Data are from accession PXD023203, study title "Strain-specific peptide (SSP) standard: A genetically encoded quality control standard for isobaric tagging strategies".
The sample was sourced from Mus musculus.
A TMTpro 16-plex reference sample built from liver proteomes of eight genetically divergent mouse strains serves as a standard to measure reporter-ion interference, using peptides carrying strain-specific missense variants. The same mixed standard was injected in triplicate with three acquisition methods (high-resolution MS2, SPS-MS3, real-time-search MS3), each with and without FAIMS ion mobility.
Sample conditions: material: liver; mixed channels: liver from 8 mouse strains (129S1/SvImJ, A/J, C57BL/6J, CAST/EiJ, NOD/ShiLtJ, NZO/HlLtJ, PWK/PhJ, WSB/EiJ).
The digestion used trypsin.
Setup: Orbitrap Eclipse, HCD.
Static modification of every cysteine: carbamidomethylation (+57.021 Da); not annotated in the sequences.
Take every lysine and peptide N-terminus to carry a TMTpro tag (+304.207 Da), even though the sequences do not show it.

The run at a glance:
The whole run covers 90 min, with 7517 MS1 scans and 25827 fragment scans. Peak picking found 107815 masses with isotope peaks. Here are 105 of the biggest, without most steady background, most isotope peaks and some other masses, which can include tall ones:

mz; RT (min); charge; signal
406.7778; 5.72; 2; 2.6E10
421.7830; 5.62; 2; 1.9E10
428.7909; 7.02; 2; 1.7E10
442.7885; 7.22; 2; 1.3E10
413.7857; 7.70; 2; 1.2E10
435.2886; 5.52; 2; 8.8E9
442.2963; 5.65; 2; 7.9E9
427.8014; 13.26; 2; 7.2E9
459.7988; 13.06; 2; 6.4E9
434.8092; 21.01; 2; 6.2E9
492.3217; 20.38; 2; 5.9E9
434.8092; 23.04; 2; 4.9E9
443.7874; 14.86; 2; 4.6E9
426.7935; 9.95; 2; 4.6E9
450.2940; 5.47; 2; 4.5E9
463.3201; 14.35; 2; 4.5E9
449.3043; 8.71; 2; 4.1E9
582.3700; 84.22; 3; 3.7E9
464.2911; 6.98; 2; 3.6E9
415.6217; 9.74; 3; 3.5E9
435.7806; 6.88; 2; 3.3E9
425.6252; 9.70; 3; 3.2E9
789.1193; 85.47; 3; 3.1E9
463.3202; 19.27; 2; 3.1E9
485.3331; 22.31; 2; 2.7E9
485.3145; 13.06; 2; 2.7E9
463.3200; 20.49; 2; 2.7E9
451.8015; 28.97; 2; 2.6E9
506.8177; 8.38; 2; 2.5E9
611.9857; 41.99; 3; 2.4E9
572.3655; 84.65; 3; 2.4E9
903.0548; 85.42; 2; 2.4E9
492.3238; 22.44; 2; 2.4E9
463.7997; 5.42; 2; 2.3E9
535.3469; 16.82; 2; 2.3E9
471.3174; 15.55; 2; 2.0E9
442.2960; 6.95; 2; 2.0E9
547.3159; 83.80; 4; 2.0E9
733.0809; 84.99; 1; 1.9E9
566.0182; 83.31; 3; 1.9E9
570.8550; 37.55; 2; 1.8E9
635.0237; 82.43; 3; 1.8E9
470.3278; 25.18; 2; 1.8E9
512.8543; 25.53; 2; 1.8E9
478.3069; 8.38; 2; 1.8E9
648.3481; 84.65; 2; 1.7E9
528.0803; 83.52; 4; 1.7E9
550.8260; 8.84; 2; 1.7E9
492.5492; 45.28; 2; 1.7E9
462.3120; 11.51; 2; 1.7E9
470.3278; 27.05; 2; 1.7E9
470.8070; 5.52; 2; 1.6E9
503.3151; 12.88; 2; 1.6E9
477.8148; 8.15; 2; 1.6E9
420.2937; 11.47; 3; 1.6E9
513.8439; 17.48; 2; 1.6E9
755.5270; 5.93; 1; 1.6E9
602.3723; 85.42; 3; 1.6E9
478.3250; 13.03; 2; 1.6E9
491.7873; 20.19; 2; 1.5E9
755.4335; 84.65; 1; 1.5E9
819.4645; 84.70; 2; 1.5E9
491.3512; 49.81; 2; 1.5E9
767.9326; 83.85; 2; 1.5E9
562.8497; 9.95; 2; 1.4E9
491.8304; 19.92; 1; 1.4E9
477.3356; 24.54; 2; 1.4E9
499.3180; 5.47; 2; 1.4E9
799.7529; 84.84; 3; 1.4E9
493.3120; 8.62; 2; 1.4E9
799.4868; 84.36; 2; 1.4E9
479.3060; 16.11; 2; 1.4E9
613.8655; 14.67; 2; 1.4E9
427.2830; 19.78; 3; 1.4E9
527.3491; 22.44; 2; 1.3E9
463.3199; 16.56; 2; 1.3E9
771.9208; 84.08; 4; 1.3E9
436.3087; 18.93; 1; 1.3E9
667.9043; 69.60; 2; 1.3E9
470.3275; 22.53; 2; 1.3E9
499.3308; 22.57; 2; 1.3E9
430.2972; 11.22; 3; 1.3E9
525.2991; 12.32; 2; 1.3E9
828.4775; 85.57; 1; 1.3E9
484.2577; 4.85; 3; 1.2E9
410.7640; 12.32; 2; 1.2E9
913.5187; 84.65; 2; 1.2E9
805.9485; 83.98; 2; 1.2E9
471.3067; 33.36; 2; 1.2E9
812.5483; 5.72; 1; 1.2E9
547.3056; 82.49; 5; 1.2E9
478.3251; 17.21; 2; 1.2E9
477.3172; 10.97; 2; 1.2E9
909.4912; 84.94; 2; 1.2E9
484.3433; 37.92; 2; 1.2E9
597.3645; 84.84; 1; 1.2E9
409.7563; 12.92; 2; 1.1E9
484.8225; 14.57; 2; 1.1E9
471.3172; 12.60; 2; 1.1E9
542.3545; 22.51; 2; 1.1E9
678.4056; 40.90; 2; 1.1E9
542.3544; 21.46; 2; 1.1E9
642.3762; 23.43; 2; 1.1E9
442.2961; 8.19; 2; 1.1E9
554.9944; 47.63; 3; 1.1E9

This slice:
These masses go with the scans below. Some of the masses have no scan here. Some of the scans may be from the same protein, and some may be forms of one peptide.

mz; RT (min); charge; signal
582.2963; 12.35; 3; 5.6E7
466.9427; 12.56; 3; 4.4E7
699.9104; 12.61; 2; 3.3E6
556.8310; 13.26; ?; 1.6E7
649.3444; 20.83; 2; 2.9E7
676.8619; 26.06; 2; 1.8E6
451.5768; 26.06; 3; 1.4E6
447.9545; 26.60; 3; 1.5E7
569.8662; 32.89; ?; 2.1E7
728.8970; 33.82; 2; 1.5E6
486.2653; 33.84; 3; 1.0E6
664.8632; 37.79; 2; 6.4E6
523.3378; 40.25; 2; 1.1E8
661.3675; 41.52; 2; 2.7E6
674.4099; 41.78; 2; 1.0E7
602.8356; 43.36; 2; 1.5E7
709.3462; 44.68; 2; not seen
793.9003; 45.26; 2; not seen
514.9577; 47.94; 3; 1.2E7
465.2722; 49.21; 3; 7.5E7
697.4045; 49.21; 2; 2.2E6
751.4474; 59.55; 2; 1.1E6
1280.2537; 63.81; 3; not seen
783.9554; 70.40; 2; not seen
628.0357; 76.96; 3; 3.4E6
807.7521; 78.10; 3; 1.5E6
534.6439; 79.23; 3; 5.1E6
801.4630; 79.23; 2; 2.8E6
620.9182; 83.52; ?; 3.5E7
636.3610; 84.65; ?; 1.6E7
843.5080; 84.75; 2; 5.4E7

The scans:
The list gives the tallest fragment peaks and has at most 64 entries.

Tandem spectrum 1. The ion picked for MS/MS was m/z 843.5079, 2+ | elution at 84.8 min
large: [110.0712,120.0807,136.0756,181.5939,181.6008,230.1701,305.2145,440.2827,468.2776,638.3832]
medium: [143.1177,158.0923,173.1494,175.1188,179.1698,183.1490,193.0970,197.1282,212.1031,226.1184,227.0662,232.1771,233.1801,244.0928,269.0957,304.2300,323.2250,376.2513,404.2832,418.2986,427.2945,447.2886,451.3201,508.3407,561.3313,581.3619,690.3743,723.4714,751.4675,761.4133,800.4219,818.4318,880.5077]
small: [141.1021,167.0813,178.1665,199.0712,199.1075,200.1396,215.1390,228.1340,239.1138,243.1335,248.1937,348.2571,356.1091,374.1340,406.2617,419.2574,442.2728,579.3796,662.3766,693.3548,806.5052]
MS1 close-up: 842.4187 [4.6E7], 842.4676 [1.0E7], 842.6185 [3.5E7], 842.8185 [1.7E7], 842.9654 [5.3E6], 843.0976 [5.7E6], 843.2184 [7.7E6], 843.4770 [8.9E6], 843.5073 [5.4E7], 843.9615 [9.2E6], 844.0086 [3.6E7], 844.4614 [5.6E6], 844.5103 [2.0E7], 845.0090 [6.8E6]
Match: YLGIENLAGK
Probability: 0.99
Ions assigned:
305.21: whole tag
468.28: b1+
136.08: imm(Y)
440.28: a1+
638.38: b3+
581.36: b2+
451.32: y1+
508.34: y2+
751.47: b4+
723.47: a4+
880.51: b5+
579.38: y3+
806.51: y5+

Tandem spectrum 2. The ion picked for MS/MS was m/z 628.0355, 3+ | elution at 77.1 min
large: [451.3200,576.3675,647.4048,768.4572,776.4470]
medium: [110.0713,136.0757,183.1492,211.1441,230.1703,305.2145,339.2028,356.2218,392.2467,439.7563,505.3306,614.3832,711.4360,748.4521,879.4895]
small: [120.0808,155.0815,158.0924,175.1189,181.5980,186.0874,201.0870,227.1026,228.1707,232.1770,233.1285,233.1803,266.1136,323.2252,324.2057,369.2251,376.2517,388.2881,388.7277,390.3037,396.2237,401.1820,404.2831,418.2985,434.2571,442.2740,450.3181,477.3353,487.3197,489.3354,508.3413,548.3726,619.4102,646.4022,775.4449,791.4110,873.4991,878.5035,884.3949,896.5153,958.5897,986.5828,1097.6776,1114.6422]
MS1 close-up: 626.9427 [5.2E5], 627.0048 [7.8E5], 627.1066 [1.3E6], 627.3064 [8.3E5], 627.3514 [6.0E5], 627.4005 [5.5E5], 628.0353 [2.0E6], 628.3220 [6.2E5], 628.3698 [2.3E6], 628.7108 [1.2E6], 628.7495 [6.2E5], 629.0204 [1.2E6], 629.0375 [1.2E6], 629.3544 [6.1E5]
Match: SLAAEPIQGPYK
Probability: 0.99
Ions assigned:
776.45: b5+
451.32: y1+
647.40: b4+
576.37: b3+
768.46: y4+
711.44: y3+
614.38: y2+
183.15: internal-PI-CO
505.33: b2+
305.21: whole tag
356.22: y3++
392.25: b1+
879.49: y5-NH3+
748.45: a5+
136.08: imm(Y)
211.14: internal-PI
339.20: internal-PIQ
873.50: b6+
986.58: b7+
548.37: a3+
896.52: y5+
155.08: internal-GP
619.41: a4+
186.09: internal-QG
201.09: internal-AE
477.34: a2+
487.32: b2-H2O+
958.59: a7+
158.09: internal-QG-CO
396.22: internal-PIQG
1114.64: b8+
227.10: internal-EP

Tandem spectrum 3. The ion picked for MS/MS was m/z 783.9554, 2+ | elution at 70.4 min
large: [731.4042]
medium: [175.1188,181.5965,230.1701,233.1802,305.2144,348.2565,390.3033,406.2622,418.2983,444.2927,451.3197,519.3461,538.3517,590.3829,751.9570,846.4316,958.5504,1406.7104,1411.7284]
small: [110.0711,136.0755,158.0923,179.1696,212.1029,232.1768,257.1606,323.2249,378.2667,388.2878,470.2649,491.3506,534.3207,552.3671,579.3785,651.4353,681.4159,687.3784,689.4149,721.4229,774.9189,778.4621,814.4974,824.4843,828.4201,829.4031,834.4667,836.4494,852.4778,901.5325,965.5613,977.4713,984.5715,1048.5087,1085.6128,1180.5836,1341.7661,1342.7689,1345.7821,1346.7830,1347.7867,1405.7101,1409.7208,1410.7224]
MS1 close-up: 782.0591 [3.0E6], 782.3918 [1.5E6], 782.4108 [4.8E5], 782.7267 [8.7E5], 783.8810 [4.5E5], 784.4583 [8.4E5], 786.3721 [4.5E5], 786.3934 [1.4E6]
Match: LTM(ox)SYLSK
Probability: 0.99
Ions assigned:
751.96: precursor-CH4SO++
305.21: whole tag
451.32: y1+
418.30: b1+
519.35: b2+
538.35: y2+
390.30: a1+
651.44: y3+
965.56: b6-CH4SO+
689.41: b4-CH4SO+
901.53: y5+
136.08: imm(Y)
852.48: b5-CH4SO+
1085.61: y7-CH4SO+
984.57: y6-CH4SO+
491.35: a2+
814.50: y4+

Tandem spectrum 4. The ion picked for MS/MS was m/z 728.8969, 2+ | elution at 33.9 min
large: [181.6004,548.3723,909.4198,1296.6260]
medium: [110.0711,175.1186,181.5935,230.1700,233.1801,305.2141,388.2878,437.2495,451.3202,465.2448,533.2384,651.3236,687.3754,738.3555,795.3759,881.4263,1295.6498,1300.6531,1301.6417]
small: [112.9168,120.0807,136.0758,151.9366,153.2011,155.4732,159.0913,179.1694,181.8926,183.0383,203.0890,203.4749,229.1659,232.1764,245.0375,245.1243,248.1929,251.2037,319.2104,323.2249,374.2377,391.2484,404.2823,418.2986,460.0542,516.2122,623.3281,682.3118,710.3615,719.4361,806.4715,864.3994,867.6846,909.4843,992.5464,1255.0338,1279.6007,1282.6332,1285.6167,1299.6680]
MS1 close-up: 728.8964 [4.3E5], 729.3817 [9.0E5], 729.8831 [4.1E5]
Match: CWSGNPK
Probability: 0.99
Ions assigned:
548.37: y2+
909.42: b5+
465.24: b1+
305.21: whole tag
451.32: y1+
738.36: b3+
651.32: b2+
881.43: a5+
437.25: a1+
795.38: b4+
719.44: y4+
623.33: a2+
806.47: y5+
992.55: y6+
159.09: imm(W)
710.36: a3+

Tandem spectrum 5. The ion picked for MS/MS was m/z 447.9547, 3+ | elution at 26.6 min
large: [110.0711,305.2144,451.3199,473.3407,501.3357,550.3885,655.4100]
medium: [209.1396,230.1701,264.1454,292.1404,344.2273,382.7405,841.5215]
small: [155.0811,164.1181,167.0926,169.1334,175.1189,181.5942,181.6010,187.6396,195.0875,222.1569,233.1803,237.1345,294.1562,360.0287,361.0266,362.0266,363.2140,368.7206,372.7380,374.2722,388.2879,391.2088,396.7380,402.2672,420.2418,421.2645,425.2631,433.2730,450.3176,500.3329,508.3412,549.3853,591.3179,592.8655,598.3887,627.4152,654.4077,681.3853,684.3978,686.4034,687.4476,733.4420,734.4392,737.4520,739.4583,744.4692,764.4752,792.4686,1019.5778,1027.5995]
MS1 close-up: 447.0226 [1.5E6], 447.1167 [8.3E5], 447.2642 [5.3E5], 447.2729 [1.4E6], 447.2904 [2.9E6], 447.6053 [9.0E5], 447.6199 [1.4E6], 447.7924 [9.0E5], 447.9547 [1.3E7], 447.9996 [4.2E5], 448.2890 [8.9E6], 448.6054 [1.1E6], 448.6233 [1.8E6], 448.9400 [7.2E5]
Match: PVPGHVK
Probability: 0.99
Ions assigned:
501.34: b2+
110.07: imm(H)
451.32: y1+
655.41: b4+
550.39: y2+
305.21: whole tag
473.34: a2+
292.14: internal-PGH
344.23: y3++
841.52: y5+
209.14: internal-HV-CO
744.47: y4+
421.26: y5++
627.42: a4+
396.74: b5++
237.13: internal-HV
167.09: internal-GH-CO
687.45: y3+
195.09: internal-GH
391.21: internal-VPGH
374.27: a1+
155.08: internal-PG
792.47: b5+
598.39: b3+
764.48: a5+
372.74: y4++
294.16: internal-GHV
402.27: b1+

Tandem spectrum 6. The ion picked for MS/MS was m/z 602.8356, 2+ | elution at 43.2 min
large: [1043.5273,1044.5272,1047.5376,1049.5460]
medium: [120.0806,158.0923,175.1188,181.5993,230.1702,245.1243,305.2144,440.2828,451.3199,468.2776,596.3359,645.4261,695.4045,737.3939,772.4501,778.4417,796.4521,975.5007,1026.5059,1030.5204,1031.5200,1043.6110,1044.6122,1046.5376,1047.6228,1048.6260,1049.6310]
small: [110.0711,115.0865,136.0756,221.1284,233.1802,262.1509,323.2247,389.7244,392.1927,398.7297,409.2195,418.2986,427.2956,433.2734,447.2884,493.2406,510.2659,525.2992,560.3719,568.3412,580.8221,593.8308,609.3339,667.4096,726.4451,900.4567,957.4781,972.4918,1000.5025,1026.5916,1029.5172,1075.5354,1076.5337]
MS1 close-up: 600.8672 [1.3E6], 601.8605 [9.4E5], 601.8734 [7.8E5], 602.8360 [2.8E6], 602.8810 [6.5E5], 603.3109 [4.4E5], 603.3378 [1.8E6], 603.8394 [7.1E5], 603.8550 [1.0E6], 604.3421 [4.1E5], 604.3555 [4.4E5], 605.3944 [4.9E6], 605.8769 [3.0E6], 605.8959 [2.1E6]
Match: YGAVTFSR
Probability: 0.99
Ions assigned:
175.12: y1+
596.34: b3+
737.39: y7+
695.40: b4+
796.45: b5+
245.12: y2-NH3+
305.21: whole tag
120.08: imm(F)
468.28: b1+
158.09: y1-NH3+
778.44: b5-H2O+
440.28: a1+
593.83: precursor-H2O++
525.30: b2+
262.15: y2+
409.22: y3+
392.19: y3-NH3+
510.27: y4+
667.41: a4+
136.08: imm(Y)
493.24: y4-NH3+
568.34: a3+
609.33: y5+

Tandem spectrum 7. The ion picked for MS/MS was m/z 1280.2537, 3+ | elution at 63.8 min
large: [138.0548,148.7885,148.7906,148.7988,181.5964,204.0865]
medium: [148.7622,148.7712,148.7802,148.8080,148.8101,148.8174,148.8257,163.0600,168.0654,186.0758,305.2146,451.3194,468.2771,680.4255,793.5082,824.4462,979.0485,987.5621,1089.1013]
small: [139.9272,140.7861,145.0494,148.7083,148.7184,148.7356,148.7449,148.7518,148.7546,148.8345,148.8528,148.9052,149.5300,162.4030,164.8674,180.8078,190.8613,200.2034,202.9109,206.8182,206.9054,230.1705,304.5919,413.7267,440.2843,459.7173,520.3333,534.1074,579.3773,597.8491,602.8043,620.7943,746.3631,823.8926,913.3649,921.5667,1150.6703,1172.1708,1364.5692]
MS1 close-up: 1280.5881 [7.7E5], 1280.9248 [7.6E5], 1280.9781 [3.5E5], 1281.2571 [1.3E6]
Match: YLN(HexNAc2Hex9)ETQQLTQK
Probability: 0.90
Ions assigned:
138.05: HexNAc fragment
204.09: HexNAc
451.32: y1+
468.28: b1+
680.43: y3+
168.07: HexNAc-2H2O
186.08: HexNAc-H2O
793.51: y4+
824.45: b4+
305.21: whole tag
987.56: Y0++
1089.10: Y1++
921.57: y5+
1150.67: y7+
579.38: y2+
440.28: a1+

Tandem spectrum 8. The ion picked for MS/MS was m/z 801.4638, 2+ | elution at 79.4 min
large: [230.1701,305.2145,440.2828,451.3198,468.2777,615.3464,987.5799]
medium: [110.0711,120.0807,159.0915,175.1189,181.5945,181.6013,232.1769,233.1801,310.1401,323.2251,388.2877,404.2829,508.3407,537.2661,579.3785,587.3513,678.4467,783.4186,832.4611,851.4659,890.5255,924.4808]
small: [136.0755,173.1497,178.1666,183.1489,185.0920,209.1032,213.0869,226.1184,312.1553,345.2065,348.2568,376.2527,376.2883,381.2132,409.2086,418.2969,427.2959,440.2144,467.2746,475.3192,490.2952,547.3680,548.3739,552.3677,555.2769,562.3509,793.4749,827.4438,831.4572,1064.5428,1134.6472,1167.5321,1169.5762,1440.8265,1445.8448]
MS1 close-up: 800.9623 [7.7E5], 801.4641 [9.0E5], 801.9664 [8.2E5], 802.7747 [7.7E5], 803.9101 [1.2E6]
Match: YFPPDVQK
Probability: 0.99
Ions assigned:
468.28: b1+
987.58: y6+
451.32: y1+
305.21: whole tag
615.35: b2+
440.28: a1+
587.35: a2+
579.38: y2+
890.53: y5+
678.45: y3+
310.14: internal-PPD
537.27: internal-PPDVQ
924.48: b5+
120.08: imm(F)
136.08: imm(Y)
213.09: internal-PD
409.21: internal-PPDV
1134.65: y7+
793.47: y4+
562.35: y2-NH3+
185.09: internal-PD-CO
312.16: internal-PDV
440.21: internal-PDVQ

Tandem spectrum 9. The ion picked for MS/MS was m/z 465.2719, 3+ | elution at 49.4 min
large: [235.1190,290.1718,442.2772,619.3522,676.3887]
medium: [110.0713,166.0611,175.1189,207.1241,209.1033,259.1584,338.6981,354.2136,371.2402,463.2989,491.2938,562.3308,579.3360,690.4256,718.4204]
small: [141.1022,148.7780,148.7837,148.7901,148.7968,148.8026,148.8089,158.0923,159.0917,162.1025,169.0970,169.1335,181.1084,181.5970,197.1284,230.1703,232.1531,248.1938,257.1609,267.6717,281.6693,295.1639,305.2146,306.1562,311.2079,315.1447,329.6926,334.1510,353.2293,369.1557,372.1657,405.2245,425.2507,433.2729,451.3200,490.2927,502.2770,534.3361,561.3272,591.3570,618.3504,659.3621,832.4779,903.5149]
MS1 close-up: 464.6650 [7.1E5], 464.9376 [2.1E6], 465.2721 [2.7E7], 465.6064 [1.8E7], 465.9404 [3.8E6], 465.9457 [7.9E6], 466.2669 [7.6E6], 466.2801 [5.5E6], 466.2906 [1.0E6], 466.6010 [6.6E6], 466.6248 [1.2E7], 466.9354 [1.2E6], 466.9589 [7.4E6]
Match: WAGVPHAPVR
Probability: 0.99
Ions assigned:
619.35: b3+
442.28: y4+
676.39: y6+
235.12: internal-PH
290.17: y5++
371.24: y3+
579.34: y5+
718.42: b4+
491.29: b1+
175.12: y1+
562.33: b2+
690.43: a4+
354.21: y3-NH3+
110.07: imm(H)
338.70: y6++
463.30: a1+
209.10: internal-HA
259.16: y7+++
207.12: internal-PH-CO
903.51: y9+
425.25: y4-NH3+
306.16: internal-PHA
305.21: whole tag
832.48: y8+
181.11: internal-HA-CO
197.13: internal-VP
169.13: internal-VP-CO
659.36: y6-NH3+
159.09: imm(W)
257.16: y2-NH3+
169.10: internal-AP
158.09: y1-NH3+
353.23: y3-H2O+
534.34: a2+
591.36: a3+
141.10: internal-AP-CO
405.22: internal-VPHA
502.28: internal-PHAPV

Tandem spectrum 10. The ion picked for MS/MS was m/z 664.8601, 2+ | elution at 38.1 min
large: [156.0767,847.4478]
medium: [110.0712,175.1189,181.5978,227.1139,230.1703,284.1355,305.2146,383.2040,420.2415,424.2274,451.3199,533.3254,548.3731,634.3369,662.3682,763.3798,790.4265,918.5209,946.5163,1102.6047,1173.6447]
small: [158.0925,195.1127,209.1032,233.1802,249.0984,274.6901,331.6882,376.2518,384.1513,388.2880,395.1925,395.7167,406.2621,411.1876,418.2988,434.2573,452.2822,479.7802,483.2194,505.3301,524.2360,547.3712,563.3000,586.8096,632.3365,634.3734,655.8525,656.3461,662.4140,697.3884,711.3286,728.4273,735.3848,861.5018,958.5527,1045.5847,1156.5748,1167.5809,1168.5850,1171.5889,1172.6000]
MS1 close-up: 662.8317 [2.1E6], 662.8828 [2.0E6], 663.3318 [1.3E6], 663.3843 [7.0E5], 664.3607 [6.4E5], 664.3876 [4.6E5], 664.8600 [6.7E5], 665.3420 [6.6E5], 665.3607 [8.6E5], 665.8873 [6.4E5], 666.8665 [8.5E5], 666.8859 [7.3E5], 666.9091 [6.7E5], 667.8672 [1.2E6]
Match: DLEQGVVGAH
Probability: 0.99
Ions assigned:
156.08: y1+
847.45: b5+
110.07: imm(H)
662.37: b3+
946.52: b6+
420.24: b1+
284.14: y3+
533.33: b2+
790.43: b4+
227.11: y2+
305.21: whole tag
918.52: a6+
383.20: y4+
1102.60: b8+
1173.64: b9+
1045.58: b7+
209.10: y2-H2O+
656.35: precursor-NH3++
634.37: a3+
655.85: precursor-H2O++
505.33: a2+

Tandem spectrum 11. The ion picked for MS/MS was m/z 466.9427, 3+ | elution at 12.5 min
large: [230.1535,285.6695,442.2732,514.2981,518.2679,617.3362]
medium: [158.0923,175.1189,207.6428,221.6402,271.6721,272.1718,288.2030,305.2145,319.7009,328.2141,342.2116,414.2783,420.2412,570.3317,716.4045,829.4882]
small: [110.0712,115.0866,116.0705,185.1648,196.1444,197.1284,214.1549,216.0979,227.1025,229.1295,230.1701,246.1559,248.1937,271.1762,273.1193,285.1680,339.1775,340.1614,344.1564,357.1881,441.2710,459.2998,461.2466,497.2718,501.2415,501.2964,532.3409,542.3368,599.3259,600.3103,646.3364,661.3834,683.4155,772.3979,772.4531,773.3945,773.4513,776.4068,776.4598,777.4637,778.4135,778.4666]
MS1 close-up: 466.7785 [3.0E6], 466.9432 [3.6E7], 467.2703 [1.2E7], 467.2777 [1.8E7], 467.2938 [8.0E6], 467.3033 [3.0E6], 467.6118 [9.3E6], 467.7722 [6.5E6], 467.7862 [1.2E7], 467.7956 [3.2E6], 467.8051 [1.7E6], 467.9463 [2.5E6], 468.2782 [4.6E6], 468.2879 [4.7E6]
Match: HQLVVGSQAR
Probability: 0.99
Ions assigned:
442.27: b1+
285.67: b2++
617.34: y6+
518.27: y5+
175.12: y1+
716.40: y7+
414.28: a1+
570.33: b2+
221.64: b1++
342.21: b3++
305.21: whole tag
829.49: y8+
158.09: y1-NH3+
110.07: imm(H)
229.13: y2-NH3+
501.24: y5-NH3+
461.25: y4+
344.16: internal-GSQA
683.42: b3+
600.31: y6-NH3+
542.34: a2+
273.12: internal-GSQ
216.10: internal-SQ
246.16: y2+
357.19: y3-NH3+
599.33: y6-H2O+

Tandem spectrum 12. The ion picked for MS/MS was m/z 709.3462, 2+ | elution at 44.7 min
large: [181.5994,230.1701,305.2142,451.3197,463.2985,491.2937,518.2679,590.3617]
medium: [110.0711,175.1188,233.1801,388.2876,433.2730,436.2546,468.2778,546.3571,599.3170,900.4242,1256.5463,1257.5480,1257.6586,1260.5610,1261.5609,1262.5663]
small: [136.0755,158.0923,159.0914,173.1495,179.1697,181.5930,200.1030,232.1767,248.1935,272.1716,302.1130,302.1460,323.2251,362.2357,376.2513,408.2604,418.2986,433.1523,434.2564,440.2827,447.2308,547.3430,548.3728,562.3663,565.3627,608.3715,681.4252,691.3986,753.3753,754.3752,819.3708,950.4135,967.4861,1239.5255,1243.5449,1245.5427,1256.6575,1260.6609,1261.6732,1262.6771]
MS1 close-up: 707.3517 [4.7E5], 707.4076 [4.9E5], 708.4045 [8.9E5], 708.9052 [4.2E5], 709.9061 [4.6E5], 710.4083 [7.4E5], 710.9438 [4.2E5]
Match: YMWDAQSGR
Probability: 0.99
Ions assigned:
518.27: y5+
305.21: whole tag
175.12: y1+
900.42: b4+
468.28: b1+
599.32: b2+
158.09: y1-NH3+
302.15: y3-NH3+
950.41: y8+
440.28: a1+
136.08: imm(Y)
819.37: y7+
159.09: imm(W)
447.23: y4+

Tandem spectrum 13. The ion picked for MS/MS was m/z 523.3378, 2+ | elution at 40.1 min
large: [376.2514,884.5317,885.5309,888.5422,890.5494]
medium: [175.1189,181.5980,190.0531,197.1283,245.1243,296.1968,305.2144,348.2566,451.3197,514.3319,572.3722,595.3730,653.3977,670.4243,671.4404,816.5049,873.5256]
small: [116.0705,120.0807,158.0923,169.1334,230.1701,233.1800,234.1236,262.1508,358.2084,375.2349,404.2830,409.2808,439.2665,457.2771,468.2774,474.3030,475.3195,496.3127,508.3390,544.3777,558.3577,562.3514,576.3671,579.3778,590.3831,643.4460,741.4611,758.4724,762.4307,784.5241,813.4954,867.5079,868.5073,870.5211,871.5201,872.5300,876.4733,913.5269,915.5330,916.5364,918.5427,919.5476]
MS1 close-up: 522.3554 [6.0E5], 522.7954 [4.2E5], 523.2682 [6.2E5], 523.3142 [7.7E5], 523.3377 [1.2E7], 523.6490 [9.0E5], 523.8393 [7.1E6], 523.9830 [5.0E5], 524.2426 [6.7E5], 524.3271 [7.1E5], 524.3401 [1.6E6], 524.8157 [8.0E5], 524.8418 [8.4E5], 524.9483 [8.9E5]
Match: APVVLSR
Probability: 0.95
Ions assigned:
376.25: b1+
572.37: b3+
175.12: y1+
671.44: b4+
670.42: y6+
296.20: internal-PVV
245.12: y2-NH3+
305.21: whole tag
514.33: precursor-H2O++
348.26: a1+
653.40: y6-NH3+
784.52: b5+
409.28: internal-PVVL
158.09: y1-NH3+
358.21: y3-NH3+
262.15: y2+
544.38: a3+
474.30: y4+
375.23: y3+
643.45: a4+
457.28: y4-NH3+
496.31: internal-PVVLS

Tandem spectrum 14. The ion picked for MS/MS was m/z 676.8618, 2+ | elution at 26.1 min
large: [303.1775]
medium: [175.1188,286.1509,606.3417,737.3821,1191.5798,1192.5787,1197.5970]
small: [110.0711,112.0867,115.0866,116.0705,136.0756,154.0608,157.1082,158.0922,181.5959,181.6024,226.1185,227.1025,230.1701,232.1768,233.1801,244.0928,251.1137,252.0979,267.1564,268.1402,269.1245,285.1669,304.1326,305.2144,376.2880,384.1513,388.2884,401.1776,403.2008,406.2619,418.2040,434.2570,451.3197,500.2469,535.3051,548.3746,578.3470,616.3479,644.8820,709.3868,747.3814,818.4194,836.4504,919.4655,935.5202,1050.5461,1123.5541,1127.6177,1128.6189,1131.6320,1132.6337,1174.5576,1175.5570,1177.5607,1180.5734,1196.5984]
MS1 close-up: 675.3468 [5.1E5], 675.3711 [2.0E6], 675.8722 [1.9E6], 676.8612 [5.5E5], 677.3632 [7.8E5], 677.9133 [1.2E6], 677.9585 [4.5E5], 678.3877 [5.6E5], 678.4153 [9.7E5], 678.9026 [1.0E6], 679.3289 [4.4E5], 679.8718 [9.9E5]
Match: ETAMVVDQR
Probability: 0.99
Ions assigned:
303.18: y2+
737.38: b4+
175.12: y1+
606.34: b3+
286.15: y2-NH3+
434.26: b1+
836.45: b5+
1050.55: b7+
305.21: whole tag
919.47: y8+
285.17: y2-H2O+
158.09: y1-NH3+
406.26: a1+
818.42: y7+
112.09: imm(R-NH3)
535.31: b2+
709.39: a4+
935.52: b6+
401.18: y3-NH3+
304.13: internal-TAM
157.11: y1-H2O+
244.09: internal-DQ
578.35: a3+
418.20: y3+
500.25: y4-NH3+
747.38: y6+
403.20: internal-TAMV

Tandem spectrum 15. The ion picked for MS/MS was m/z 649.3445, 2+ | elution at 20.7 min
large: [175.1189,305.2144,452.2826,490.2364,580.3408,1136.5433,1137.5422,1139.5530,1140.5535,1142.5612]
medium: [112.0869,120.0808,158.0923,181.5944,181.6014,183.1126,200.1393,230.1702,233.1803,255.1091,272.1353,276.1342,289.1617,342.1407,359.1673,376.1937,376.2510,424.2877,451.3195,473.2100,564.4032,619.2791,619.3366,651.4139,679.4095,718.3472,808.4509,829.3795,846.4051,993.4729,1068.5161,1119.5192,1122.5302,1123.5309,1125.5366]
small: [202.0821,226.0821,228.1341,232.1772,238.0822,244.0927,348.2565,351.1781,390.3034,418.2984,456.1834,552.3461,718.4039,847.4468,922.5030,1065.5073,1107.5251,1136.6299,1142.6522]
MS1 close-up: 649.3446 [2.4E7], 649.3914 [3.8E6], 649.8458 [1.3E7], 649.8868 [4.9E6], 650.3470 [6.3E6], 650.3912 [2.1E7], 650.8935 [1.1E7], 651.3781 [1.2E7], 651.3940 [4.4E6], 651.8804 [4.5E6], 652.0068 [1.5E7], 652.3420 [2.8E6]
Match: FQVENSNR
Probability: 0.99
Ions assigned:
175.12: y1+
490.24: y4+
580.34: b2+
452.28: b1+
305.21: whole tag
272.14: y2-NH3+
679.41: b3+
473.21: y4-NH3+
158.09: y1-NH3+
846.41: y7+
808.45: b4+
120.08: imm(F)
424.29: a1+
376.19: y3+
289.16: y2+
619.28: y5+
718.35: y6+
651.41: a3+
829.38: y7-NH3+
112.09: imm(R-NH3)
359.17: y3-NH3+
922.50: b5+
552.35: a2+

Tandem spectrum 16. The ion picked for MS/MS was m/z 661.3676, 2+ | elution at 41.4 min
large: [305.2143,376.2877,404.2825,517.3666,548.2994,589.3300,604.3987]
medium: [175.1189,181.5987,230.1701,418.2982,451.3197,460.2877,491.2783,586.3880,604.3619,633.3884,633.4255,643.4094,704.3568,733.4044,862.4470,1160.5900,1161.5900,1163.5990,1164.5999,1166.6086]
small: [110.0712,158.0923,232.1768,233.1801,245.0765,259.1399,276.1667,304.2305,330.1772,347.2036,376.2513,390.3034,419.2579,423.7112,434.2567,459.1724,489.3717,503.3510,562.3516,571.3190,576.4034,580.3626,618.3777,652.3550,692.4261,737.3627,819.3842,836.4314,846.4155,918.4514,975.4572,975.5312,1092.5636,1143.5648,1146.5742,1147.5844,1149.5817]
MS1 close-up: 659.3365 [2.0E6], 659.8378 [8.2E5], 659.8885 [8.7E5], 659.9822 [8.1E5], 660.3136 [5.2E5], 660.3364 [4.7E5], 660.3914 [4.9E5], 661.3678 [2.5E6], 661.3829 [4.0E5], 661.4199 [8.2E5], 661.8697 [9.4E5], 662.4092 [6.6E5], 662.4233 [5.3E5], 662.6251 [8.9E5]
Match: VVDDELATR
Probability: 0.99
Ions assigned:
404.28: b1+
376.29: a1+
305.21: whole tag
589.33: y5+
704.36: y6+
175.12: y1+
862.45: b5+
733.40: b4+
460.29: y4+
918.45: y8+
618.38: b3+
259.14: y2-NH3+
975.53: b6+
330.18: y3-NH3+
276.17: y2+
503.35: b2+
158.09: y1-NH3+
571.32: y5-H2O+
347.20: y3+
819.38: y7+
459.17: internal-VDDE

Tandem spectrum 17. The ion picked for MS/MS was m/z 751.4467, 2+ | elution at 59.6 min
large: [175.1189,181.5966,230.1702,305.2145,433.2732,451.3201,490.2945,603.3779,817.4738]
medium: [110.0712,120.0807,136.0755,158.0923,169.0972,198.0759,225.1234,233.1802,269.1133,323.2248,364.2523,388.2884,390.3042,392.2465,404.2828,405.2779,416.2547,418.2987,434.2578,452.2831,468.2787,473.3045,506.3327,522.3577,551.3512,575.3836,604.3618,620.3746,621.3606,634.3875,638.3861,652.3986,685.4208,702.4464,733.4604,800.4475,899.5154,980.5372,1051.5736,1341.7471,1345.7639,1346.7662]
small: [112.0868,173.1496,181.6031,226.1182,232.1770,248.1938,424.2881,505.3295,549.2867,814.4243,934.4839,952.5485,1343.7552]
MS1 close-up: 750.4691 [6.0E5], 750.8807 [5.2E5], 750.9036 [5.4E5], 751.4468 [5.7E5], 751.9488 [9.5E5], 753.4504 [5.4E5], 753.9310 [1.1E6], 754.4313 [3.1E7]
Match: QGLVDYAK
Probability: 0.99
Ions assigned:
305.21: whole tag
451.32: y1+
817.47: b5+
433.27: b1+
603.38: b3+
490.29: b2+
685.42: y3+
575.38: a3+
702.45: b4+
522.36: y2+
800.45: y4+
405.28: a1+
1051.57: b7+
980.54: b6+
899.52: y5+
136.08: imm(Y)
505.33: y2-NH3+
952.55: a6+

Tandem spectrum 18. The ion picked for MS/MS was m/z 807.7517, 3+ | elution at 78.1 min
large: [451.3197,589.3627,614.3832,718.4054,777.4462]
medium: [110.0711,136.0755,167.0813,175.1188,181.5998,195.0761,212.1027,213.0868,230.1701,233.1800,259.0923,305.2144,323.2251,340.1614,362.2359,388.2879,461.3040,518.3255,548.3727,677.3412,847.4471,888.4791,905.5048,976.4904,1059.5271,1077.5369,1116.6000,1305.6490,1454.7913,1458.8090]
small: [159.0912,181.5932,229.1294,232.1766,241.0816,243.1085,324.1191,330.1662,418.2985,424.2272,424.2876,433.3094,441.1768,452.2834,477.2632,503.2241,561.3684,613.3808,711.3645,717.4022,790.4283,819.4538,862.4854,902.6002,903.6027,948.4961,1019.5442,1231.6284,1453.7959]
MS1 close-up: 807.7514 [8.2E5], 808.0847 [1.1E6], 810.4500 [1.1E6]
Match: GVGAEEETLDPNQYYK
Probability: 0.99
Ions assigned:
451.32: y1+
614.38: y2+
718.41: b5+
777.45: y3+
589.36: b4+
305.21: whole tag
847.45: b6+
518.33: b3+
212.10: internal-PN
340.16: internal-PNQ
976.49: b7+
1305.65: b10+
461.30: b2+
136.08: imm(Y)
1077.54: b8+
362.24: b1+
1059.53: b8-H2O+
1116.60: y6+
213.09: internal-DP
259.09: internal-EE
888.48: y4-NH3+
905.50: y4+
241.08: internal-EE-H2O
433.31: a2+
819.45: a6+
1231.63: y7+
948.50: a7+
561.37: a4+
330.17: internal-TLD
243.11: internal-NQ
1019.54: y5+
503.22: internal-PNQY

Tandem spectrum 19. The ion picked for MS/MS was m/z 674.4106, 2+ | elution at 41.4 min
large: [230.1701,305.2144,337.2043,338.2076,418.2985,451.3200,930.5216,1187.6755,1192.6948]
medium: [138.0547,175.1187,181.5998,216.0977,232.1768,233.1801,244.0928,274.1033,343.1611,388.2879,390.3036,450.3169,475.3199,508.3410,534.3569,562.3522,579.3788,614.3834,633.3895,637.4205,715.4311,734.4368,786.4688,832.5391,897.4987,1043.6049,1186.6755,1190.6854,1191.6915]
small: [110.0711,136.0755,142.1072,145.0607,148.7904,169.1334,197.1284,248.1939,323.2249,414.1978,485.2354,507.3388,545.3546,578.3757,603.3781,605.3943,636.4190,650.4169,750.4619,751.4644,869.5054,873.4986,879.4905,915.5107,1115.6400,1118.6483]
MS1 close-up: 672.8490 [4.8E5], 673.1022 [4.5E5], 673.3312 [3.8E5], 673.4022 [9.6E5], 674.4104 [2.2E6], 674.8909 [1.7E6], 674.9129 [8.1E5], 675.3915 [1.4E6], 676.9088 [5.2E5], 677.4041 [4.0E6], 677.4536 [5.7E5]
Match: IGSATYK
Probability: 0.99
Ions assigned:
451.32: y1+
418.30: b1+
305.21: whole tag
930.52: y6+
390.30: a1+
614.38: y2+
715.43: y3+
734.44: b5+
633.39: b4+
562.35: b3+
786.47: y4+
475.32: b2+
897.50: b6+
534.36: a3+
216.10: internal-GSA
869.51: a6+
605.39: a4+
879.49: b6-H2O+
873.50: y5+
136.08: imm(Y)

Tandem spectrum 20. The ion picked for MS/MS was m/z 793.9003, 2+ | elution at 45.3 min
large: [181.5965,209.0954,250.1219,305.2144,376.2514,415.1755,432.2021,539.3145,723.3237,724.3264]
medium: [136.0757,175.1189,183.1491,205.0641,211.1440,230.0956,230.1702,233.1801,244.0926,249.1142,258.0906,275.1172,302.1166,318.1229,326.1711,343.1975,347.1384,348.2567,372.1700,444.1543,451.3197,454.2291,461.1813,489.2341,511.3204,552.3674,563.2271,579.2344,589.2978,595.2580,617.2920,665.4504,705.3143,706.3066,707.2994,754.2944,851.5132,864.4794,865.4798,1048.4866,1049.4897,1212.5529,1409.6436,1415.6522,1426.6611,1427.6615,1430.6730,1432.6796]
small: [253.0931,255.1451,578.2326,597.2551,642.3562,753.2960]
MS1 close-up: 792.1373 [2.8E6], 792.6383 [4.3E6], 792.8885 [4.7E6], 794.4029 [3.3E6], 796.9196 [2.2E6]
Match: AYPIDQYPCR
Probability: 0.99
Ions assigned:
723.32: y5+
376.25: b1+
415.18: y3-NH3+
539.31: b2+
432.20: y3+
305.21: whole tag
175.12: y1+
348.26: a1+
318.12: y2-NH3+
326.17: internal-PID
454.23: internal-PIDQ
136.08: imm(Y)
1048.49: y8+
511.32: a2+
489.23: internal-YPID
617.29: internal-PIDQY
864.48: b5+

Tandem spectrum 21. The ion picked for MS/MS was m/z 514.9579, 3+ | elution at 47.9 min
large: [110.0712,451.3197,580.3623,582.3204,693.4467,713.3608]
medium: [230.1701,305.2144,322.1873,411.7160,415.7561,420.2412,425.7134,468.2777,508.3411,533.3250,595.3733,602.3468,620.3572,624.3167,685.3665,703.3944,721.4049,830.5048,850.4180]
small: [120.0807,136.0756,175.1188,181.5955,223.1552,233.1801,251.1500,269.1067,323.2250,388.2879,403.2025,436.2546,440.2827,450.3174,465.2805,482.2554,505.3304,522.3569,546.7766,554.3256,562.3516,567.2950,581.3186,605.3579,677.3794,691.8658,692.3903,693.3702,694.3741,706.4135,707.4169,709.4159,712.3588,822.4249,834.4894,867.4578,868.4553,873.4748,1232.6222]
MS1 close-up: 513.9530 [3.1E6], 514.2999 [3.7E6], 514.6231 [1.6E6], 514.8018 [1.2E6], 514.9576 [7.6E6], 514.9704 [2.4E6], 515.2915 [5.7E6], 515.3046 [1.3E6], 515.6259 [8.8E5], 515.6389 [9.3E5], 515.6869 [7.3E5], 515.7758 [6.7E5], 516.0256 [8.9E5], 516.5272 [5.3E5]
Match: YNMHLEK
Probability: 0.99
Ions assigned:
110.07: imm(H)
713.36: b3+
582.32: b2+
451.32: y1+
580.36: y2+
693.45: y3+
685.37: a3+
468.28: b1+
425.71: b4++
305.21: whole tag
850.42: b4+
415.76: y4++
830.50: y4+
554.33: a2+
562.35: y2-H2O+
223.16: internal-HL-CO
251.15: internal-HL
440.28: a1+
822.42: a4+
482.26: b5++
136.08: imm(Y)
269.11: internal-MH
546.78: b6++

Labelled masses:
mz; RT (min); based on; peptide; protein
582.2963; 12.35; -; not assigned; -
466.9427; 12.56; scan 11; HQLVVGSQAR; Uroc1
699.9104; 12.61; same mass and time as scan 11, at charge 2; HQLVVGSQAR; Uroc1
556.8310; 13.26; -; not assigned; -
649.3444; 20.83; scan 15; FQVENSNR; Mug1
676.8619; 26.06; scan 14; ETAMVVDQR; Dglucy
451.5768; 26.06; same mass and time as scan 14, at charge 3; ETAMVVDQR; Dglucy
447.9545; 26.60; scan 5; PVPGHVK; Mug1
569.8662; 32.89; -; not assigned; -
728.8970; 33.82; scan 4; CWSGNPK; Uroc1
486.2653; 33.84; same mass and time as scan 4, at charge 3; CWSGNPK; Uroc1
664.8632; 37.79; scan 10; DLEQGVVGAH; Grhpr
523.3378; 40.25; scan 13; APVVLSR; Uroc1
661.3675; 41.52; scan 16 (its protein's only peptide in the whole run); VVDDELATR; Pdhx (rests on one peptide)
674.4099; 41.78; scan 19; IGSATYK; Grhpr
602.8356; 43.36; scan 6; YGAVTFSR; Mug1 (or a close relative)
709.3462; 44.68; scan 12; YMWDAQSGR; Mrto4
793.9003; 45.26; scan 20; AYPIDQYPCR; Uroc1
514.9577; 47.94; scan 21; YNMHLEK; Mug1 (or a close relative)
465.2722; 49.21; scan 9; WAGVPHAPVR; Uroc1
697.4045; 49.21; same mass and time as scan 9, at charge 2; WAGVPHAPVR; Uroc1
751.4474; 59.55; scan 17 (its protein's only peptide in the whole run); QGLVDYAK; Mrpl10 (rests on one peptide)
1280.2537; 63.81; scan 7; YLN(HexNAc2Hex9)ETQQLTQK; Mug1
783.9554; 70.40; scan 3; LTM(ox)SYLSK; Uroc1
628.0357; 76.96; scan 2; SLAAEPIQGPYK; Mug1 (or a close relative)
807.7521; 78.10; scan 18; GVGAEEETLDPNQYYK; Kars1
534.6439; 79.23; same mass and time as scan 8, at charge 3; YFPPDVQK; Uroc1
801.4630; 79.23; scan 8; YFPPDVQK; Uroc1
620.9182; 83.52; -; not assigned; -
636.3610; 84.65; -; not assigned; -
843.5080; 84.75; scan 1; YLGIENLAGK; Uroc1

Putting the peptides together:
- Scans 1, 3, 4, 8, 9, 11, 13 and 20: 8 peptides of Urocanate hydratase (Uroc1, Q8VC12). These scans cover residues 23-32, 51-58, 87-96, 140-147, 233-242, 501-510, 537-543 and 635-641 of its 676 residues.
- Scans 2, 5, 6, 7, 15 and 21: 6 peptides of Murinoglobulin-1 (Mug1, P28665). These scans cover residues 193-204, 259-265, 991-1001, 1266-1273, 1292-1299 and 1332-1338 of its 1476 residues. 3 of the peptides could also come from a close relative.
- Scans 10 and 19: 2 peptides of Glyoxylate reductase/hydroxypyruvate reductase (Grhpr, Q91Z53). These scans cover residues 44-53 and 294-300 of its 328 residues.